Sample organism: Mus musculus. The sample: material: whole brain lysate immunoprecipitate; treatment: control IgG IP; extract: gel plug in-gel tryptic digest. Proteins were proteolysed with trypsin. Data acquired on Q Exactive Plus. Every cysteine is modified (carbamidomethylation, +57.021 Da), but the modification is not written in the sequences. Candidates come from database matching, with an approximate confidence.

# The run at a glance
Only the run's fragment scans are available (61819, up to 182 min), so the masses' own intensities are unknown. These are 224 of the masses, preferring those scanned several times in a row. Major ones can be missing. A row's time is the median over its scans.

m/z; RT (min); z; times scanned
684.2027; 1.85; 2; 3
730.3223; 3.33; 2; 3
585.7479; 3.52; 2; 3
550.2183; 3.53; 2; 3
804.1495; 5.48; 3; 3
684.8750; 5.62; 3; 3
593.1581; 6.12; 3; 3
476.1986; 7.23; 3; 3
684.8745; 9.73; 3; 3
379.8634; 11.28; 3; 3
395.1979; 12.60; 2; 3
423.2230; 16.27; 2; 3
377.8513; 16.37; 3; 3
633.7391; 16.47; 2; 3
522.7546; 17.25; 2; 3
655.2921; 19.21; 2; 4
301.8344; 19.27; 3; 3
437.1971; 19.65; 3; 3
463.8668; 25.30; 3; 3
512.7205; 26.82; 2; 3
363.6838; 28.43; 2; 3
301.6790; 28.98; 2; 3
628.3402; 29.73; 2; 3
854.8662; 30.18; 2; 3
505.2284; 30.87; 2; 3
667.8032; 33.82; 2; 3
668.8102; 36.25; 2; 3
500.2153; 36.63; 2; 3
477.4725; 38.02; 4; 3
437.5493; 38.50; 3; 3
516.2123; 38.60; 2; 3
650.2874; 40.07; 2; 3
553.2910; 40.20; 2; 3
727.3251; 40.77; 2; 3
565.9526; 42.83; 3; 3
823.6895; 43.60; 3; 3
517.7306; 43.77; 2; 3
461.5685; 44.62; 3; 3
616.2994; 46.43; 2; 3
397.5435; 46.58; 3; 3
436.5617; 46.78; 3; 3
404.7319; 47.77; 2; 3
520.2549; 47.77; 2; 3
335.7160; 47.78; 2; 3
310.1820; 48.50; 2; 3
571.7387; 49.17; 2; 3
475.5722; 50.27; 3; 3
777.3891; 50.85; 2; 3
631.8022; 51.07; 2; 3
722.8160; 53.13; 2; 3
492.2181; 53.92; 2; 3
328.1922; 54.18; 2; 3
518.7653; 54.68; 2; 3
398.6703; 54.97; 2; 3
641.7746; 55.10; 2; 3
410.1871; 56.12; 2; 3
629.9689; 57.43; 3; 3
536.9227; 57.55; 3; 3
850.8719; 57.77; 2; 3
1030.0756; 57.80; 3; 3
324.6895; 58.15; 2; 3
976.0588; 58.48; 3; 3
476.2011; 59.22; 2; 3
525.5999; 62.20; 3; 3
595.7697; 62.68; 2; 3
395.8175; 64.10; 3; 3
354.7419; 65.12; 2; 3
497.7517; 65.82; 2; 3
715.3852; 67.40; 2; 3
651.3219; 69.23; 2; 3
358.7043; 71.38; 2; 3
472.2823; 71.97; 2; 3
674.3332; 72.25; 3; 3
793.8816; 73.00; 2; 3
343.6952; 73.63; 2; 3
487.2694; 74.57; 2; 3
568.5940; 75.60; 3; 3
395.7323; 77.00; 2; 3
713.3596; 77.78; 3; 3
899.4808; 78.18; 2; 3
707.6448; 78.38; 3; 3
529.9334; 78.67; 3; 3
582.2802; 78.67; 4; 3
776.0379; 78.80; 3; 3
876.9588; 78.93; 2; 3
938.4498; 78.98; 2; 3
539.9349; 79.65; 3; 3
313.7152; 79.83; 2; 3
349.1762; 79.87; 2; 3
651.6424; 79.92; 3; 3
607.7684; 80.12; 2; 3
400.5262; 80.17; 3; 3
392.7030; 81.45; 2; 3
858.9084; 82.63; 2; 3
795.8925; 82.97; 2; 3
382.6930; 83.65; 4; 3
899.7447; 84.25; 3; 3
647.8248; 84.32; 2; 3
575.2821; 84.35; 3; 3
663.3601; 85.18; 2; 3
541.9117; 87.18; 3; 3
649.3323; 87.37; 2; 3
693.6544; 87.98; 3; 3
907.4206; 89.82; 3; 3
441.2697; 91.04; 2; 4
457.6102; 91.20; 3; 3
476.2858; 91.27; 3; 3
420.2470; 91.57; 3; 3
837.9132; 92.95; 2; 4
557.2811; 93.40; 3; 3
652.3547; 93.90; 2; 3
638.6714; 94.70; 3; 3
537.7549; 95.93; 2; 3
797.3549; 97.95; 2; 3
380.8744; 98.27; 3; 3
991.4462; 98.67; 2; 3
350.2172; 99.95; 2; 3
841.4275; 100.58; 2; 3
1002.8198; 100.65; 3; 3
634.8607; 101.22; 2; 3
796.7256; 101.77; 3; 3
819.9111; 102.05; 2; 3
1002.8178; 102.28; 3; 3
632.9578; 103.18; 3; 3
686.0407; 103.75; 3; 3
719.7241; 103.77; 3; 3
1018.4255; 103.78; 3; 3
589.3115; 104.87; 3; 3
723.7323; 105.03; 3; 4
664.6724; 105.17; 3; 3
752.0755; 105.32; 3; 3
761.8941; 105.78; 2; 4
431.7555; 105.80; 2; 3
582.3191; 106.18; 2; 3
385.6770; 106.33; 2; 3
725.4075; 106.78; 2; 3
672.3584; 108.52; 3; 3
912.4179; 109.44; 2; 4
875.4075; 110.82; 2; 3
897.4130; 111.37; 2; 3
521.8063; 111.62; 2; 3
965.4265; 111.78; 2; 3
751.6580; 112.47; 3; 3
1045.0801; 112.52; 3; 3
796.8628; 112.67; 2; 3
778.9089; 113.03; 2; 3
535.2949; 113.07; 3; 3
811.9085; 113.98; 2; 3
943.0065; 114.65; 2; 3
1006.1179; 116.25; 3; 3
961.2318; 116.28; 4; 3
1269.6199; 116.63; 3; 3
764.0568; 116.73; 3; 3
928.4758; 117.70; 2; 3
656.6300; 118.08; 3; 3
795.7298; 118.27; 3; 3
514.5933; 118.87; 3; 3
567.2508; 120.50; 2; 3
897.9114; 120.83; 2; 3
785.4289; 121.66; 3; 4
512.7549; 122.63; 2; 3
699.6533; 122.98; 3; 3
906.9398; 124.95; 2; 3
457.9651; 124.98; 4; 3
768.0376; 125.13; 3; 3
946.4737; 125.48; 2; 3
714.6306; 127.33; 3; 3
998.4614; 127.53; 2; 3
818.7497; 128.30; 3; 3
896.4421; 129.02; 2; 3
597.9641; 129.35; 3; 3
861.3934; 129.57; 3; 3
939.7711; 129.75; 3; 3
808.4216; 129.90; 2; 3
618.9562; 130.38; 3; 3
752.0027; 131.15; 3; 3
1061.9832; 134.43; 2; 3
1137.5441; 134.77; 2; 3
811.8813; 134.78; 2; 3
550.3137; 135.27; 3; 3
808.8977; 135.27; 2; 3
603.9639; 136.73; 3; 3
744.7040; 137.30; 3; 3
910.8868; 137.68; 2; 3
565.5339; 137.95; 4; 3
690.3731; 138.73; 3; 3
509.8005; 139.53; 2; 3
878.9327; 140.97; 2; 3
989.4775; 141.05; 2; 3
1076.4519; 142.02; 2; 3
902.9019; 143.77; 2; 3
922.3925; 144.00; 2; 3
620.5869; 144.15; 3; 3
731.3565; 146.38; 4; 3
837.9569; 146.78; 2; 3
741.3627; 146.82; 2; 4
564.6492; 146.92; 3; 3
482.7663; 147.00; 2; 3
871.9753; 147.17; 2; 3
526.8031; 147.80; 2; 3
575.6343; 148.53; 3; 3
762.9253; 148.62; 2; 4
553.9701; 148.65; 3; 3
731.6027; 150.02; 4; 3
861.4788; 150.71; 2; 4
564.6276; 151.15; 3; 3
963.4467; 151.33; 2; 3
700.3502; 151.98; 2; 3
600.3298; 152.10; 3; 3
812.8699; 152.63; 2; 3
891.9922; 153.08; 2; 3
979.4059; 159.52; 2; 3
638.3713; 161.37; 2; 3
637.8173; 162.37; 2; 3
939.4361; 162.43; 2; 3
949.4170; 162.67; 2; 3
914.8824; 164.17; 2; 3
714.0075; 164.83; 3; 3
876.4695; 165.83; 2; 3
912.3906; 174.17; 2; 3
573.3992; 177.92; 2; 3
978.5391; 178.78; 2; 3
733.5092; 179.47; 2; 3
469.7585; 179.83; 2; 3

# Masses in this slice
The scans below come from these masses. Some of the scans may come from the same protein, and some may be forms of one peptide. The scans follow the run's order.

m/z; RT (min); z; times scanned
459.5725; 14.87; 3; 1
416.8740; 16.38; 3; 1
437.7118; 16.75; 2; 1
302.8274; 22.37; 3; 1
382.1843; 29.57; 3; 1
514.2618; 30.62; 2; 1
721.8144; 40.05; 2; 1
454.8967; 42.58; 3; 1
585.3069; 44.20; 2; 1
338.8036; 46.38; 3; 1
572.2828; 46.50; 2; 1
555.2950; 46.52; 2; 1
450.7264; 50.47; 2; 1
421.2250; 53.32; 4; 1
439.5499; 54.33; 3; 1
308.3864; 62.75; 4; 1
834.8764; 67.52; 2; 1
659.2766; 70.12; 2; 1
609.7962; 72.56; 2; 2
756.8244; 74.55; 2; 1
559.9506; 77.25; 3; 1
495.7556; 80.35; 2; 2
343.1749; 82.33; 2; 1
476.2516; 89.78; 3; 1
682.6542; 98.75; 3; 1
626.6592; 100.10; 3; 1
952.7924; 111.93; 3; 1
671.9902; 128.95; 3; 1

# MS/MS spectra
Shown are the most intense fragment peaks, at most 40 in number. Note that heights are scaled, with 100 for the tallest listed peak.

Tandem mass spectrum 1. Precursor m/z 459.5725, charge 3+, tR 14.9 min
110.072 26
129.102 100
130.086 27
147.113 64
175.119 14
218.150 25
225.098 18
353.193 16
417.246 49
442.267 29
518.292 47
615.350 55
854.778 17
Putative IDs:
1) KSHHANSPTAGAAK 0.90
Assignments:
147.113: y1
218.150: y2
417.246: y5
518.292: y6
615.350: y7
353.193: b3
129.102: y1-H2O
130.086: y1-NH3
225.098: SH internal
110.072: imm(H)

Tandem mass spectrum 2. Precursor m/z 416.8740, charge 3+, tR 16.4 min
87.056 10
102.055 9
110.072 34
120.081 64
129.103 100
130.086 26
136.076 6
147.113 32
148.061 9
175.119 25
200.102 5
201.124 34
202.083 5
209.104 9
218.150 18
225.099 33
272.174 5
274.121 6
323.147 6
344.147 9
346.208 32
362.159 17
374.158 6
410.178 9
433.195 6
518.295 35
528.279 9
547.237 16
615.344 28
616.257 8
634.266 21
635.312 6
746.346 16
Compared with scan 1, the neutral mass is about 128.10 Da lighter. The peaks in common include that scan's y1, y2, y6 and y7. Moved by the same mass: scan 1's b3 to 225.099 (b2 here).
Putative IDs:
1) SHHANSPTAGAAK 0.99
Assignments:
147.113: y1
218.150: y2
346.208: y4
518.295: y6
615.344: y7
225.099: b2
362.159: b3
433.195: b4
547.237: b5
274.121: b5 2+
634.266: b6
129.103: y1-H2O
130.086: y1-NH3
201.124: y2-NH3
344.147: b3-H2O
616.257: b6-H2O
200.102: AGA internal
202.083: NS internal
209.104: HA internal
323.147: HAN internal
410.178: HANS internal
87.056: imm(N)
110.072: imm(H)

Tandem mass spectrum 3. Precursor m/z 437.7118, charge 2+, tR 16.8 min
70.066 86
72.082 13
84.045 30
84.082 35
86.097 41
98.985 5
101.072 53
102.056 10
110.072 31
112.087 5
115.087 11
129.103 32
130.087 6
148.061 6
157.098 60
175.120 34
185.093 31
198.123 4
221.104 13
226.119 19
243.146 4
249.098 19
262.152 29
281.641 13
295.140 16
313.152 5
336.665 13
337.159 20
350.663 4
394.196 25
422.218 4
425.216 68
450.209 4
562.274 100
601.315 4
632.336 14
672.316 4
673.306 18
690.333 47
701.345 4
Putative IDs:
1) SPQHYSR 0.99
Assignments:
175.120: y1
262.152: y2
425.216: y3
562.274: y4
281.641: y4 2+
690.333: y5
394.196: y6 2+
185.093: b2
313.152: b3
450.209: b4
673.306: y5-NH3
336.665: y5-H2O 2+
337.159: y5-NH3 2+
295.140: b3-H2O
157.098: a2
422.218: a4
198.123: PQ-CO internal
226.119: PQ internal
70.066: imm(P)
84.045: imm(Q-NH3)
101.072: imm(Q)
110.072: imm(H)
112.087: imm(R-NH3)

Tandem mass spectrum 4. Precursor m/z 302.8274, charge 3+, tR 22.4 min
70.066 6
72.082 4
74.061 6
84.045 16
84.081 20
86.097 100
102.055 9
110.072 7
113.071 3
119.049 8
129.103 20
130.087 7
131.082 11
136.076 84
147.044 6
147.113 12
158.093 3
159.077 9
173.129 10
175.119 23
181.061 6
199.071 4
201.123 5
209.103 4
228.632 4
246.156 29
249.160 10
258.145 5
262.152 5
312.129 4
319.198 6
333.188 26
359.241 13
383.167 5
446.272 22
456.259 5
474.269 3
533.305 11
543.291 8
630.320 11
Putative IDs:
1) YLSSHATK 0.99
Assignments:
147.113: y1
74.061: y1 2+
319.198: y3
456.259: y4
228.632: y4 2+
543.291: y5
630.320: y6
129.103: y1-H2O
130.087: y1-NH3
249.160: a2
173.129: LS-CO internal
201.123: LS internal
209.103: HA internal
312.129: SSH internal
383.167: SSHA internal
84.081: imm(K-NH3)
86.097: imm(L/I)
110.072: imm(H)
136.076: imm(Y)

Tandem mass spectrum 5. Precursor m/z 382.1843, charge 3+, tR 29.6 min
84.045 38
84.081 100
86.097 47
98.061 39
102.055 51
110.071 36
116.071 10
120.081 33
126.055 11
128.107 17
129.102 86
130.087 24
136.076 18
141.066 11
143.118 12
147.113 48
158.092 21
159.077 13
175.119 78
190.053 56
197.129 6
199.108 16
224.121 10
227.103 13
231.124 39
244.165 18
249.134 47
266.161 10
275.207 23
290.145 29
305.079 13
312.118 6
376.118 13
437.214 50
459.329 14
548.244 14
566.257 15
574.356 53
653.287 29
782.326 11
Putative IDs:
1) KHPESEFDR 0.99
Assignments:
175.119: y1
290.145: y2
437.214: y3
566.257: y4
653.287: y5
782.326: y6
266.161: b2
158.092: y1-NH3
548.244: y4-H2O
249.134: b2-NH3
84.045: imm(E-H2O)
84.081: imm(K-NH3)
102.055: imm(E)
110.071: imm(H)
120.081: imm(F)

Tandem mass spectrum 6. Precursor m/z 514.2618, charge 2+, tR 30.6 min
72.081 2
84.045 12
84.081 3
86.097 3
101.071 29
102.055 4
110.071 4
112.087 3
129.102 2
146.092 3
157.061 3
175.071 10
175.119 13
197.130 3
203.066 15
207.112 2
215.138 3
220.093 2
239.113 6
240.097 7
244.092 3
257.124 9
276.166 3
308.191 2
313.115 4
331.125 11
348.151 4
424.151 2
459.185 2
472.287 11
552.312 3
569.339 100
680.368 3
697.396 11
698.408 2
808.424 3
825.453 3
Putative IDs:
1) SDQQPPVTR 0.99
Assignments:
175.119: y1
276.166: y2
472.287: y4
569.339: y5
697.396: y6
825.453: y7
203.066: b2
331.125: b3
459.185: b4
552.312: y5-NH3
680.368: y6-NH3
808.424: y7-NH3
313.115: b3-H2O
175.071: a2
197.130: PV internal
244.092: DQ internal
257.124: QQ internal
72.081: imm(V)
84.045: imm(Q-NH3)
101.071: imm(Q)
112.087: imm(R-NH3)

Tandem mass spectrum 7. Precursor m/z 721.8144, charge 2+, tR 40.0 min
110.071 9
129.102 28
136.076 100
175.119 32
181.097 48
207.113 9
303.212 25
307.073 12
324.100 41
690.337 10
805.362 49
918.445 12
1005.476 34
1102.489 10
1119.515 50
Putative IDs:
1) YCNSLDEEEKR 0.99
Assignments:
175.119: y1
303.212: y2
690.337: y5
805.362: y6
918.445: y7
1005.476: y8
1119.515: y9
324.100: b2
1102.489: y9-NH3
136.076: imm(Y)

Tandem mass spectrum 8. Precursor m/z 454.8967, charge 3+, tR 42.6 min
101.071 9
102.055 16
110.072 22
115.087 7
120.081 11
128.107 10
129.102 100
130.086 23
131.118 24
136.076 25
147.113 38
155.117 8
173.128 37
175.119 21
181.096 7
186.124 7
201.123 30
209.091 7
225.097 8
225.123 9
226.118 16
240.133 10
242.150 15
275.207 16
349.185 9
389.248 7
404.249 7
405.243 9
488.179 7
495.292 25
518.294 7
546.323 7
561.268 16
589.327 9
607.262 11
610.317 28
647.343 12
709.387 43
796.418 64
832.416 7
Putative IDs:
1) IQPQM(+15.99)DMVEKK 0.55
2) IQPQMDM(+15.99)VEKK 0.35
Positional isomers that this scan does not fully resolve.
Assignments (first sequence):
147.113: y1
275.207: y2
404.249: y3
561.268: y9 2+
242.150: b2
129.102: y1-H2O
130.086: y1-NH3
832.416: y7-CH4SO
225.123: b2-NH3
101.071: imm(Q)
102.055: imm(E)

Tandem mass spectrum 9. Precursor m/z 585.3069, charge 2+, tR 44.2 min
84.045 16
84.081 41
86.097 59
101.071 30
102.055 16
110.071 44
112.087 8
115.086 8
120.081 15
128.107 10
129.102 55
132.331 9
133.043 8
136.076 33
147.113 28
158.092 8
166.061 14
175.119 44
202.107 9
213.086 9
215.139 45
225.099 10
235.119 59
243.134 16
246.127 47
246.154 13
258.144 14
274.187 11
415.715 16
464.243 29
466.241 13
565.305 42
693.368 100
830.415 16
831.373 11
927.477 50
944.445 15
Putative IDs:
1) LEPHQVYGAR 0.99
Assignments:
175.119: y1
246.154: y2
466.241: y4
565.305: y5
693.368: y6
830.415: y7
415.715: y7 2+
927.477: y8
464.243: y8 2+
243.134: b2
158.092: y1-NH3
215.139: a2
235.119: PH internal
84.045: imm(E-H2O)
86.097: imm(L/I)
101.071: imm(Q)
102.055: imm(E)
110.071: imm(H)
112.087: imm(R-NH3)
136.076: imm(Y)

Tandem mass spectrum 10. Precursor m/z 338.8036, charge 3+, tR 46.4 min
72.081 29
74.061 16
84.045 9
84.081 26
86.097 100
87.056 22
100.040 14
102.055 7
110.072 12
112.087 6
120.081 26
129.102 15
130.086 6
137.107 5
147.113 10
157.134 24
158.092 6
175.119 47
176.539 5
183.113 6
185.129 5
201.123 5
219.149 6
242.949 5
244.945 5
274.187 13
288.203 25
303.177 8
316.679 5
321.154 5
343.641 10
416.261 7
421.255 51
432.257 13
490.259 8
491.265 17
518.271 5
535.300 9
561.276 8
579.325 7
Putative IDs: unidentified

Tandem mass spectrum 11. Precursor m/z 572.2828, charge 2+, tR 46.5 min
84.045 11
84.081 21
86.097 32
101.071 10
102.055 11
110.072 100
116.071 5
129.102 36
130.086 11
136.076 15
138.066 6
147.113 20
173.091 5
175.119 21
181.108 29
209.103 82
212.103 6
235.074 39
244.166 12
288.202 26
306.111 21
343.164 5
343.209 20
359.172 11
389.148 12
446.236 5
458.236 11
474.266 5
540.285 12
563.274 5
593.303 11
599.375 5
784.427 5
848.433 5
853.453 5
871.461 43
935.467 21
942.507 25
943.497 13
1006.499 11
Putative IDs:
1) HASNM(+15.99)LGELR 0.99
Assignments:
175.119: y1
288.202: y2
474.266: y4
848.433: y7
935.467: y8
1006.499: y9
209.103: b2
784.427: y7-CH4SO
871.461: y8-CH4SO
181.108: a2
540.285: parent-CH4SO 2+
563.274: parent-H2O 2+
84.045: imm(E-H2O)
86.097: imm(L/I)
102.055: imm(E)
110.072: imm(H)

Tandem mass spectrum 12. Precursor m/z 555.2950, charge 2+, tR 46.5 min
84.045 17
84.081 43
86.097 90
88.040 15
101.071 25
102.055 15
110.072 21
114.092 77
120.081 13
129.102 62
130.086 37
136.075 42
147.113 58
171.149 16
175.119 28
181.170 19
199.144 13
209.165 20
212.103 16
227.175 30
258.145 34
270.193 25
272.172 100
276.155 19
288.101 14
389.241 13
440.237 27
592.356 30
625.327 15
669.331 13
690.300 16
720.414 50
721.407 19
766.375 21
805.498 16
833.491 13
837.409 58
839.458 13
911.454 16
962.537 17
Putative IDs: no confident match

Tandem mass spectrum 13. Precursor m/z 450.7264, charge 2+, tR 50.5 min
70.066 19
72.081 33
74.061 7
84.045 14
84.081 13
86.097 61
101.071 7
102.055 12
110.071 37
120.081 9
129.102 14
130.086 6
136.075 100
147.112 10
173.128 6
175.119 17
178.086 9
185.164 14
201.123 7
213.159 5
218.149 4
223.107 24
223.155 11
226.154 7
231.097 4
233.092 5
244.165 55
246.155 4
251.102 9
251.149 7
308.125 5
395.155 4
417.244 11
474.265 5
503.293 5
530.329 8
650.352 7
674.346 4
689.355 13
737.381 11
Putative IDs:
1) YSSYGVPK 0.99
Assignments:
147.112: y1
244.165: y2
650.352: y6
737.381: y7
251.102: b2
129.102: y1-H2O
130.086: y1-NH3
226.154: y2-H2O
233.092: b2-H2O
223.107: a2
308.125: SYG internal
395.155: SSYG internal
70.066: imm(P)
72.081: imm(V)
84.081: imm(K-NH3)
136.075: imm(Y)

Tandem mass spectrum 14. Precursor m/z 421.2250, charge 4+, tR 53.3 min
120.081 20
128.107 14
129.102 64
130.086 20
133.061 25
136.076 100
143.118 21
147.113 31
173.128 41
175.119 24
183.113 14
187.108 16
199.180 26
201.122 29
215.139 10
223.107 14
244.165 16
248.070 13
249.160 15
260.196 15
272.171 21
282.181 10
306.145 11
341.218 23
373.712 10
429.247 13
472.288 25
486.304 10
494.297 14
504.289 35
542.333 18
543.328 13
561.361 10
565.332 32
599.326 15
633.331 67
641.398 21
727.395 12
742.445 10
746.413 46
Putative IDs:
1) VKEESSYLLESNRK 0.90
Assignments:
147.113: y1
504.289: y4
633.331: y5
746.413: y6
373.712: y6 2+
129.102: y1-H2O
130.086: y1-NH3
136.076: imm(Y)

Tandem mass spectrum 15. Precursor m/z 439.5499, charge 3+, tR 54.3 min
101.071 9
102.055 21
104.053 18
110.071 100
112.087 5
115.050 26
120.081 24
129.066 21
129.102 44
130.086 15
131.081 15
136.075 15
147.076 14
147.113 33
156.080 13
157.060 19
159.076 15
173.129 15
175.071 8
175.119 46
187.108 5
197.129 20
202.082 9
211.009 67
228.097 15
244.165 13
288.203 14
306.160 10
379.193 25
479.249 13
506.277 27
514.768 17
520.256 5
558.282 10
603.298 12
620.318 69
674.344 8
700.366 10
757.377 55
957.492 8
Putative IDs:
1) GGSSASLHNSLMR 0.99
Assignments:
175.119: y1
306.160: y2
506.277: y4
620.318: y5
757.377: y6
379.193: y6 2+
957.492: y8
479.249: y8 2+
514.768: y9 2+
558.282: y10 2+
115.050: b2
202.082: b3
603.298: y5-NH3
131.081: SA-CO internal
147.076: SS-CO internal
157.060: SS-H2O internal
159.076: SA internal
175.071: SS internal
104.053: imm(M)
110.071: imm(H)
112.087: imm(R-NH3)

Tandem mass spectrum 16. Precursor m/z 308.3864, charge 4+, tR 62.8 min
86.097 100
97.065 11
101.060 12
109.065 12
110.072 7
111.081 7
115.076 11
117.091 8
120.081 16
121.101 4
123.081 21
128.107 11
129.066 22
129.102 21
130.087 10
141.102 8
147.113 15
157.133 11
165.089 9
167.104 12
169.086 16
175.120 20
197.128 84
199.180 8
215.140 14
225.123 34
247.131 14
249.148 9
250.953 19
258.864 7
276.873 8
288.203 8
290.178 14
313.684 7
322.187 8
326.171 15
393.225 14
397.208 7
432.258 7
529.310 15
Putative IDs: no reliable match

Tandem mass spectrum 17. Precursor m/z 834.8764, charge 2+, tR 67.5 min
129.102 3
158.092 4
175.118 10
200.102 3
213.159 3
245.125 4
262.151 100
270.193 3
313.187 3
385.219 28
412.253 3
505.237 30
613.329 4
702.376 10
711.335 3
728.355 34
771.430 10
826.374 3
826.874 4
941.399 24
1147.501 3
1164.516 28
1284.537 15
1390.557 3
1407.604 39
Putative IDs:
1) RLDVEDSSFDQDSR 0.99
Assignments:
175.118: y1
262.151: y2
505.237: y4
941.399: y8
1284.537: y11
270.193: b2
385.219: b3
613.329: b5
728.355: b6
1164.516: b10
1407.604: b12
158.092: y1-NH3
245.125: y2-NH3
711.335: b6-NH3

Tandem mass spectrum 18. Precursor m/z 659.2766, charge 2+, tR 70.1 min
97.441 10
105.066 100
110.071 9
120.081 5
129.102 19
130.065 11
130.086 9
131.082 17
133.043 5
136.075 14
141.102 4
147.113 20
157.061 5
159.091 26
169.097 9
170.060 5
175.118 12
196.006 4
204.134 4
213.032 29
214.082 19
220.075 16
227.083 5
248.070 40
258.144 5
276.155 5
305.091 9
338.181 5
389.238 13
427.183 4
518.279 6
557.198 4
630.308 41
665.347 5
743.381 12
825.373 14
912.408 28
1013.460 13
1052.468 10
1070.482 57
Putative IDs:
1) SCGTSCFELEK 0.99
Assignments:
147.113: y1
276.155: y2
389.238: y3
518.279: y4
665.347: y5
825.373: y6
912.408: y7
1013.460: y8
1070.482: y9
248.070: b2
305.091: b3
129.102: y1-H2O
130.086: y1-NH3
258.144: y2-H2O
1052.468: y9-H2O
220.075: a2
120.081: imm(F)
133.043: imm(C(cam))

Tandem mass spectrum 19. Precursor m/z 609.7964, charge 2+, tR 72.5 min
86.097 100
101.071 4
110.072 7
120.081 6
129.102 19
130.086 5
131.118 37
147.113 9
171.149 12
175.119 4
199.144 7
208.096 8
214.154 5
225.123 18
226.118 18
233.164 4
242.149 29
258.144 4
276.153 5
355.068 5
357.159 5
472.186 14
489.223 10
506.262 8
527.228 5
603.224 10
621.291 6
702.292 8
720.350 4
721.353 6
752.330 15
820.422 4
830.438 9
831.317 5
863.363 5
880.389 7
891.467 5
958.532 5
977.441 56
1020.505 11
Putative IDs:
1) IQPQMDMVEK 0.99
Assignments:
147.113: y1
276.153: y2
506.262: y4
621.291: y5
752.330: y6
880.389: y7
977.441: y8
489.223: y8 2+
242.149: b2
129.102: y1-H2O
130.086: y1-NH3
258.144: y2-H2O
863.363: y7-NH3
225.123: b2-NH3
214.154: a2
226.118: QP internal
357.159: PQM internal
472.186: PQMD internal
603.224: PQMDM internal
702.292: PQMDMV internal
86.097: imm(L/I)
101.071: imm(Q)

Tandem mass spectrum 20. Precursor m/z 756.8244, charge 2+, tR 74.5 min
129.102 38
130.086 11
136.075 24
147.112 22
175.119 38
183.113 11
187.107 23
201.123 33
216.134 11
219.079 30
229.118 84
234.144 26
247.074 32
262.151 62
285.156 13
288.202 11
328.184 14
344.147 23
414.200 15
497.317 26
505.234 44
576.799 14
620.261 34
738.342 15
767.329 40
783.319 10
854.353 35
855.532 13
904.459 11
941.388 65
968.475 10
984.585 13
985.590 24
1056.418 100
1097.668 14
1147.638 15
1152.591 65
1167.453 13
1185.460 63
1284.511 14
Compared with scan 17, the neutral mass is about 156.10 Da lighter. Shared peaks include that scan's y1, y2, y4, y8 and y11. Moved by the same mass: that scan's b3 to 229.118 (b2 here).
Putative IDs:
1) LDVEDSSFDQDSR 0.99
Assignments:
175.119: y1
262.151: y2
505.234: y4
620.261: y5
767.329: y6
854.353: y7
941.388: y8
1056.418: y9
1185.460: y10
1284.511: y11
229.118: b2
328.184: b3
1167.453: y10-H2O
201.123: a2

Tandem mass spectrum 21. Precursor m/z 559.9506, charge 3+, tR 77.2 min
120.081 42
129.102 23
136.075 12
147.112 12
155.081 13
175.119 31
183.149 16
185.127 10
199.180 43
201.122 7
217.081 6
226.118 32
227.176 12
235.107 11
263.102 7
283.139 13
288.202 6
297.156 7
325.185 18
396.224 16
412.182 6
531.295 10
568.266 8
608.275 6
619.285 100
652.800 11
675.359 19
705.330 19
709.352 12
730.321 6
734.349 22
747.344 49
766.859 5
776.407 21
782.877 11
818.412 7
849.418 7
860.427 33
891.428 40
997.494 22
Putative IDs:
1) LPGQEGVHIQPMSER 0.99
Assignments:
175.119: y1
619.285: y5
747.344: y6
860.427: y7
997.494: y8
734.349: y13 2+
782.877: y14 2+
396.224: b4
818.412: b8
730.321: y6-NH3
183.149: a2
155.081: PG internal
217.081: SE internal
226.118: QP internal
283.139: PGQ internal
412.182: PGQE internal

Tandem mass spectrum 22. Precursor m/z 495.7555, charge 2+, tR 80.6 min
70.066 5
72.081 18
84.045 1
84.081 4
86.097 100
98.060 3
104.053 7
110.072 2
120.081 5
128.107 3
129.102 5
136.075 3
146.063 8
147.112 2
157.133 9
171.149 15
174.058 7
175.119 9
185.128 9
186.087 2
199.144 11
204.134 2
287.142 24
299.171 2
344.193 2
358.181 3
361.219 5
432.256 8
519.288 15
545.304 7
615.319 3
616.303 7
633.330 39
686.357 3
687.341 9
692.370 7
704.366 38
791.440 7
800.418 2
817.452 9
Putative IDs:
1) (+42.01)-MLANSASVR 0.99
Assignments:
175.119: y1
361.219: y3
432.256: y4
519.288: y5
633.330: y6
704.366: y7
817.452: y8
174.058: b1
287.142: b2
358.181: b3
344.193: y3-NH3
615.319: y6-H2O
616.303: y6-NH3
686.357: y7-H2O
687.341: y7-NH3
800.418: y8-NH3
146.063: a1
157.133: LA-CO internal
185.128: LA internal
186.087: AN internal
299.171: LAN internal
72.081: imm(V)
86.097: imm(L/I)
104.053: imm(M)

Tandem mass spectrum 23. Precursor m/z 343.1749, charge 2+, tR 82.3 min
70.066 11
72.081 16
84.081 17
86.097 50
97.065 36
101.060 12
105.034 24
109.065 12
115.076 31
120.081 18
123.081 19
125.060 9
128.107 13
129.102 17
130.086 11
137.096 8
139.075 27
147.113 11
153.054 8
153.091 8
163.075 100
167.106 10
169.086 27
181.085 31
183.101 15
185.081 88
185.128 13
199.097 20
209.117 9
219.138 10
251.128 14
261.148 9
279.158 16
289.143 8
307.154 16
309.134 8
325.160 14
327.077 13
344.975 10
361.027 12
Putative IDs: no peptide assigned

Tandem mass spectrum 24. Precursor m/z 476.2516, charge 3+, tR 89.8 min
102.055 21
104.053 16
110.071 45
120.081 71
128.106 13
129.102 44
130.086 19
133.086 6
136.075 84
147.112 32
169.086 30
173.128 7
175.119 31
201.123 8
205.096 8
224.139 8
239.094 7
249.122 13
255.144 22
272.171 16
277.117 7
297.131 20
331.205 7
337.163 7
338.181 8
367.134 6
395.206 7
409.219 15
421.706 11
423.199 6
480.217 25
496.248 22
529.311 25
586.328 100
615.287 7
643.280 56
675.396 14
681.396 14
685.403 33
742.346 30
Putative IDs:
1) HGGDLYVVGGSIPR 0.99
Assignments:
175.119: y1
272.171: y2
529.311: y5
586.328: y6
685.403: y7
367.134: b4
480.217: b5
643.280: b6
742.346: b7
255.144: y2-NH3
615.287: a6
173.128: SI-CO internal
201.123: SI internal
110.071: imm(H)
136.075: imm(Y)

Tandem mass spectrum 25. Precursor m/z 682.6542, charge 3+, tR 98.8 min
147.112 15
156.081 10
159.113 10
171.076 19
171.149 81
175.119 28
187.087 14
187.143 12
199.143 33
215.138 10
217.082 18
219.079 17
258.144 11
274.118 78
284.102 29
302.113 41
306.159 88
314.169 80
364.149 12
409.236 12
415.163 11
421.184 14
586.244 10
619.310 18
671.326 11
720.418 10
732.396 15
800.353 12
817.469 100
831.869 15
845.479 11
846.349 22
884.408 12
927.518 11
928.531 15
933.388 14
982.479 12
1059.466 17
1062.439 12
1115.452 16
Putative IDs:
1) VVDAPGGGSM(+15.99)LVM(+15.99)EHLDMR 0.90
Assignments:
175.119: y1
306.159: y2
421.184: y3
671.326: y5
199.143: b2
314.169: b3
982.479: y8-CH4SO
171.149: a2

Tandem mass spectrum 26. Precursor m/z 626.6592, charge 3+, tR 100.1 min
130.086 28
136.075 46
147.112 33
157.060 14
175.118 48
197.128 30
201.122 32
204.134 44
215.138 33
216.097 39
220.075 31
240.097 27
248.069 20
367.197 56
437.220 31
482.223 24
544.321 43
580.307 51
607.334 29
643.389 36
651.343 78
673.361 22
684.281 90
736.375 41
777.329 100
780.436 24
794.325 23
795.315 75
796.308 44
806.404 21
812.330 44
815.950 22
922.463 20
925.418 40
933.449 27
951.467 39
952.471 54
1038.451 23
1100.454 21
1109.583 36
Putative IDs:
1) CSPPTLLGNSAHVAQGLR 0.90
Assignments:
175.118: y1
544.321: y5
643.389: y6
780.436: y7
1109.583: y11
815.950: y16 2+
248.069: b2
922.463: b9-H2O
220.075: a2

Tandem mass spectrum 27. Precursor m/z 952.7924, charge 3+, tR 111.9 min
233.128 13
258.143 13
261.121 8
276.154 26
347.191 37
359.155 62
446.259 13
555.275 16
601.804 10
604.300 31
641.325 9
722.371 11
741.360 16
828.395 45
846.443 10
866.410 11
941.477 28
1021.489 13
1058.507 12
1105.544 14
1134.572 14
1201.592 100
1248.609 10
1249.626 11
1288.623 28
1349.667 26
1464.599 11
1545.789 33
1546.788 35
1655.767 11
Putative IDs:
1) AIYNIDRPDM(+15.99)ISYSPYISHSAVGDR 0.90
Assignments:
604.300: y6
741.360: y7
828.395: y8
941.477: y9
1201.592: y11
1288.623: y12
846.443: b7
1655.767: b14
233.128: PY-CO internal
258.143: SAV internal
261.121: PY internal

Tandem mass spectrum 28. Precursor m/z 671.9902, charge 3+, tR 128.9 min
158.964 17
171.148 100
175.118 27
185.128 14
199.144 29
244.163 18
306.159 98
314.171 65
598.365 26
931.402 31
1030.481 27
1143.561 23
Compared with scan 25, the neutral mass is about 31.99 Da lighter. Shared peaks include scan 25's b2, b3, y1 and y2.
Putative IDs:
1) VVDAPGGGSMLVMEHLDMR 0.90
Assignments:
175.118: y1
306.159: y2
931.402: y7
1030.481: y8
1143.561: y9
199.144: b2
314.171: b3
171.148: a2

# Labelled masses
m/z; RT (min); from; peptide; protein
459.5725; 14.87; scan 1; KSHHANSPTAGAAK; Mapre2
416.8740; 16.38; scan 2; SHHANSPTAGAAK; Mapre2
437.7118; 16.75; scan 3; SPQHYSR; Ablim2
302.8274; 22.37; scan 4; YLSSHATK; Fn3krp
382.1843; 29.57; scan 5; KHPESEFDR; Arhgap32
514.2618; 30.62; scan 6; SDQQPPVTR; Inpp4a
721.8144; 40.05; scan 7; YCNSLDEEEKR; Prickle2
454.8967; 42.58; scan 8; IQPQM(+15.99)DMVEKK (site uncertain); Fn3krp
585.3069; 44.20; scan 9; LEPHQVYGAR; Arhgap32
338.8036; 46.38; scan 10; unlabelled; -
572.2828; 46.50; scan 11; HASNM(+15.99)LGELR; Vps35
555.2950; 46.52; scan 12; unlabelled; -
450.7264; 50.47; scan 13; YSSYGVPK; Prickle2
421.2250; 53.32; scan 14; VKEESSYLLESNRK; Rufy3
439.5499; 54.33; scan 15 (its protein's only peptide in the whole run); GGSSASLHNSLMR; Slc24a2 (rests on one peptide)
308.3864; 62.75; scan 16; unlabelled; -
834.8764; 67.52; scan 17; RLDVEDSSFDQDSR; Ablim2
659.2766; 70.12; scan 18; SCGTSCFELEK; Pde10a
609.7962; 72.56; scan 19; IQPQMDMVEK; Fn3krp
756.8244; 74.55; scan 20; LDVEDSSFDQDSR; Ablim2
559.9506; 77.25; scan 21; LPGQEGVHIQPMSER; Prickle2
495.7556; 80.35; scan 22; (+42.01)-MLANSASVR; Dpysl5
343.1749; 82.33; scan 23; unlabelled; -
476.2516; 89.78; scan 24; HGGDLYVVGGSIPR; Kbtbd4
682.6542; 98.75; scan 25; VVDAPGGGSM(+15.99)LVM(+15.99)EHLDMR; Fn3krp
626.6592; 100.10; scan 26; CSPPTLLGNSAHVAQGLR; Ablim2
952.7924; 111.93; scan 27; AIYNIDRPDM(+15.99)ISYSPYISHSAVGDR; Ablim2
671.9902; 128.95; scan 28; VVDAPGGGSMLVMEHLDMR; Fn3krp

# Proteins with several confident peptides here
- Scans 1 and 2: 2 peptides of Microtubule-associated protein RP/EB family member 2 (Mapre2, Q8R001). These scans cover residues 193-206 of its 326 residues.
- Scans 3, 17, 20, 26 and 27: 5 peptides of Actin-binding LIM protein 2 (Ablim2, Q8BL65). These scans cover residues 134-151, 321-345, 383-389 and 446-459 of its 612 residues.
- Scans 4, 8, 19, 25 and 28: 4 peptides of Ketosamine-3-kinase (Fn3krp, Q8K274). These scans cover residues 76-102 and 173-183 of its 309 residues.
- Scans 5 and 9: 2 peptides of Rho GTPase-activating protein 32 (Arhgap32, Q811P8). These scans cover residues 1517-1526 and 1833-1841 of its 2089 residues.
- Scans 7, 13 and 21: 3 peptides of Prickle-like protein 2 (Prickle2, Q80Y24). These scans cover residues 89-99, 655-669 and 814-821 of its 845 residues.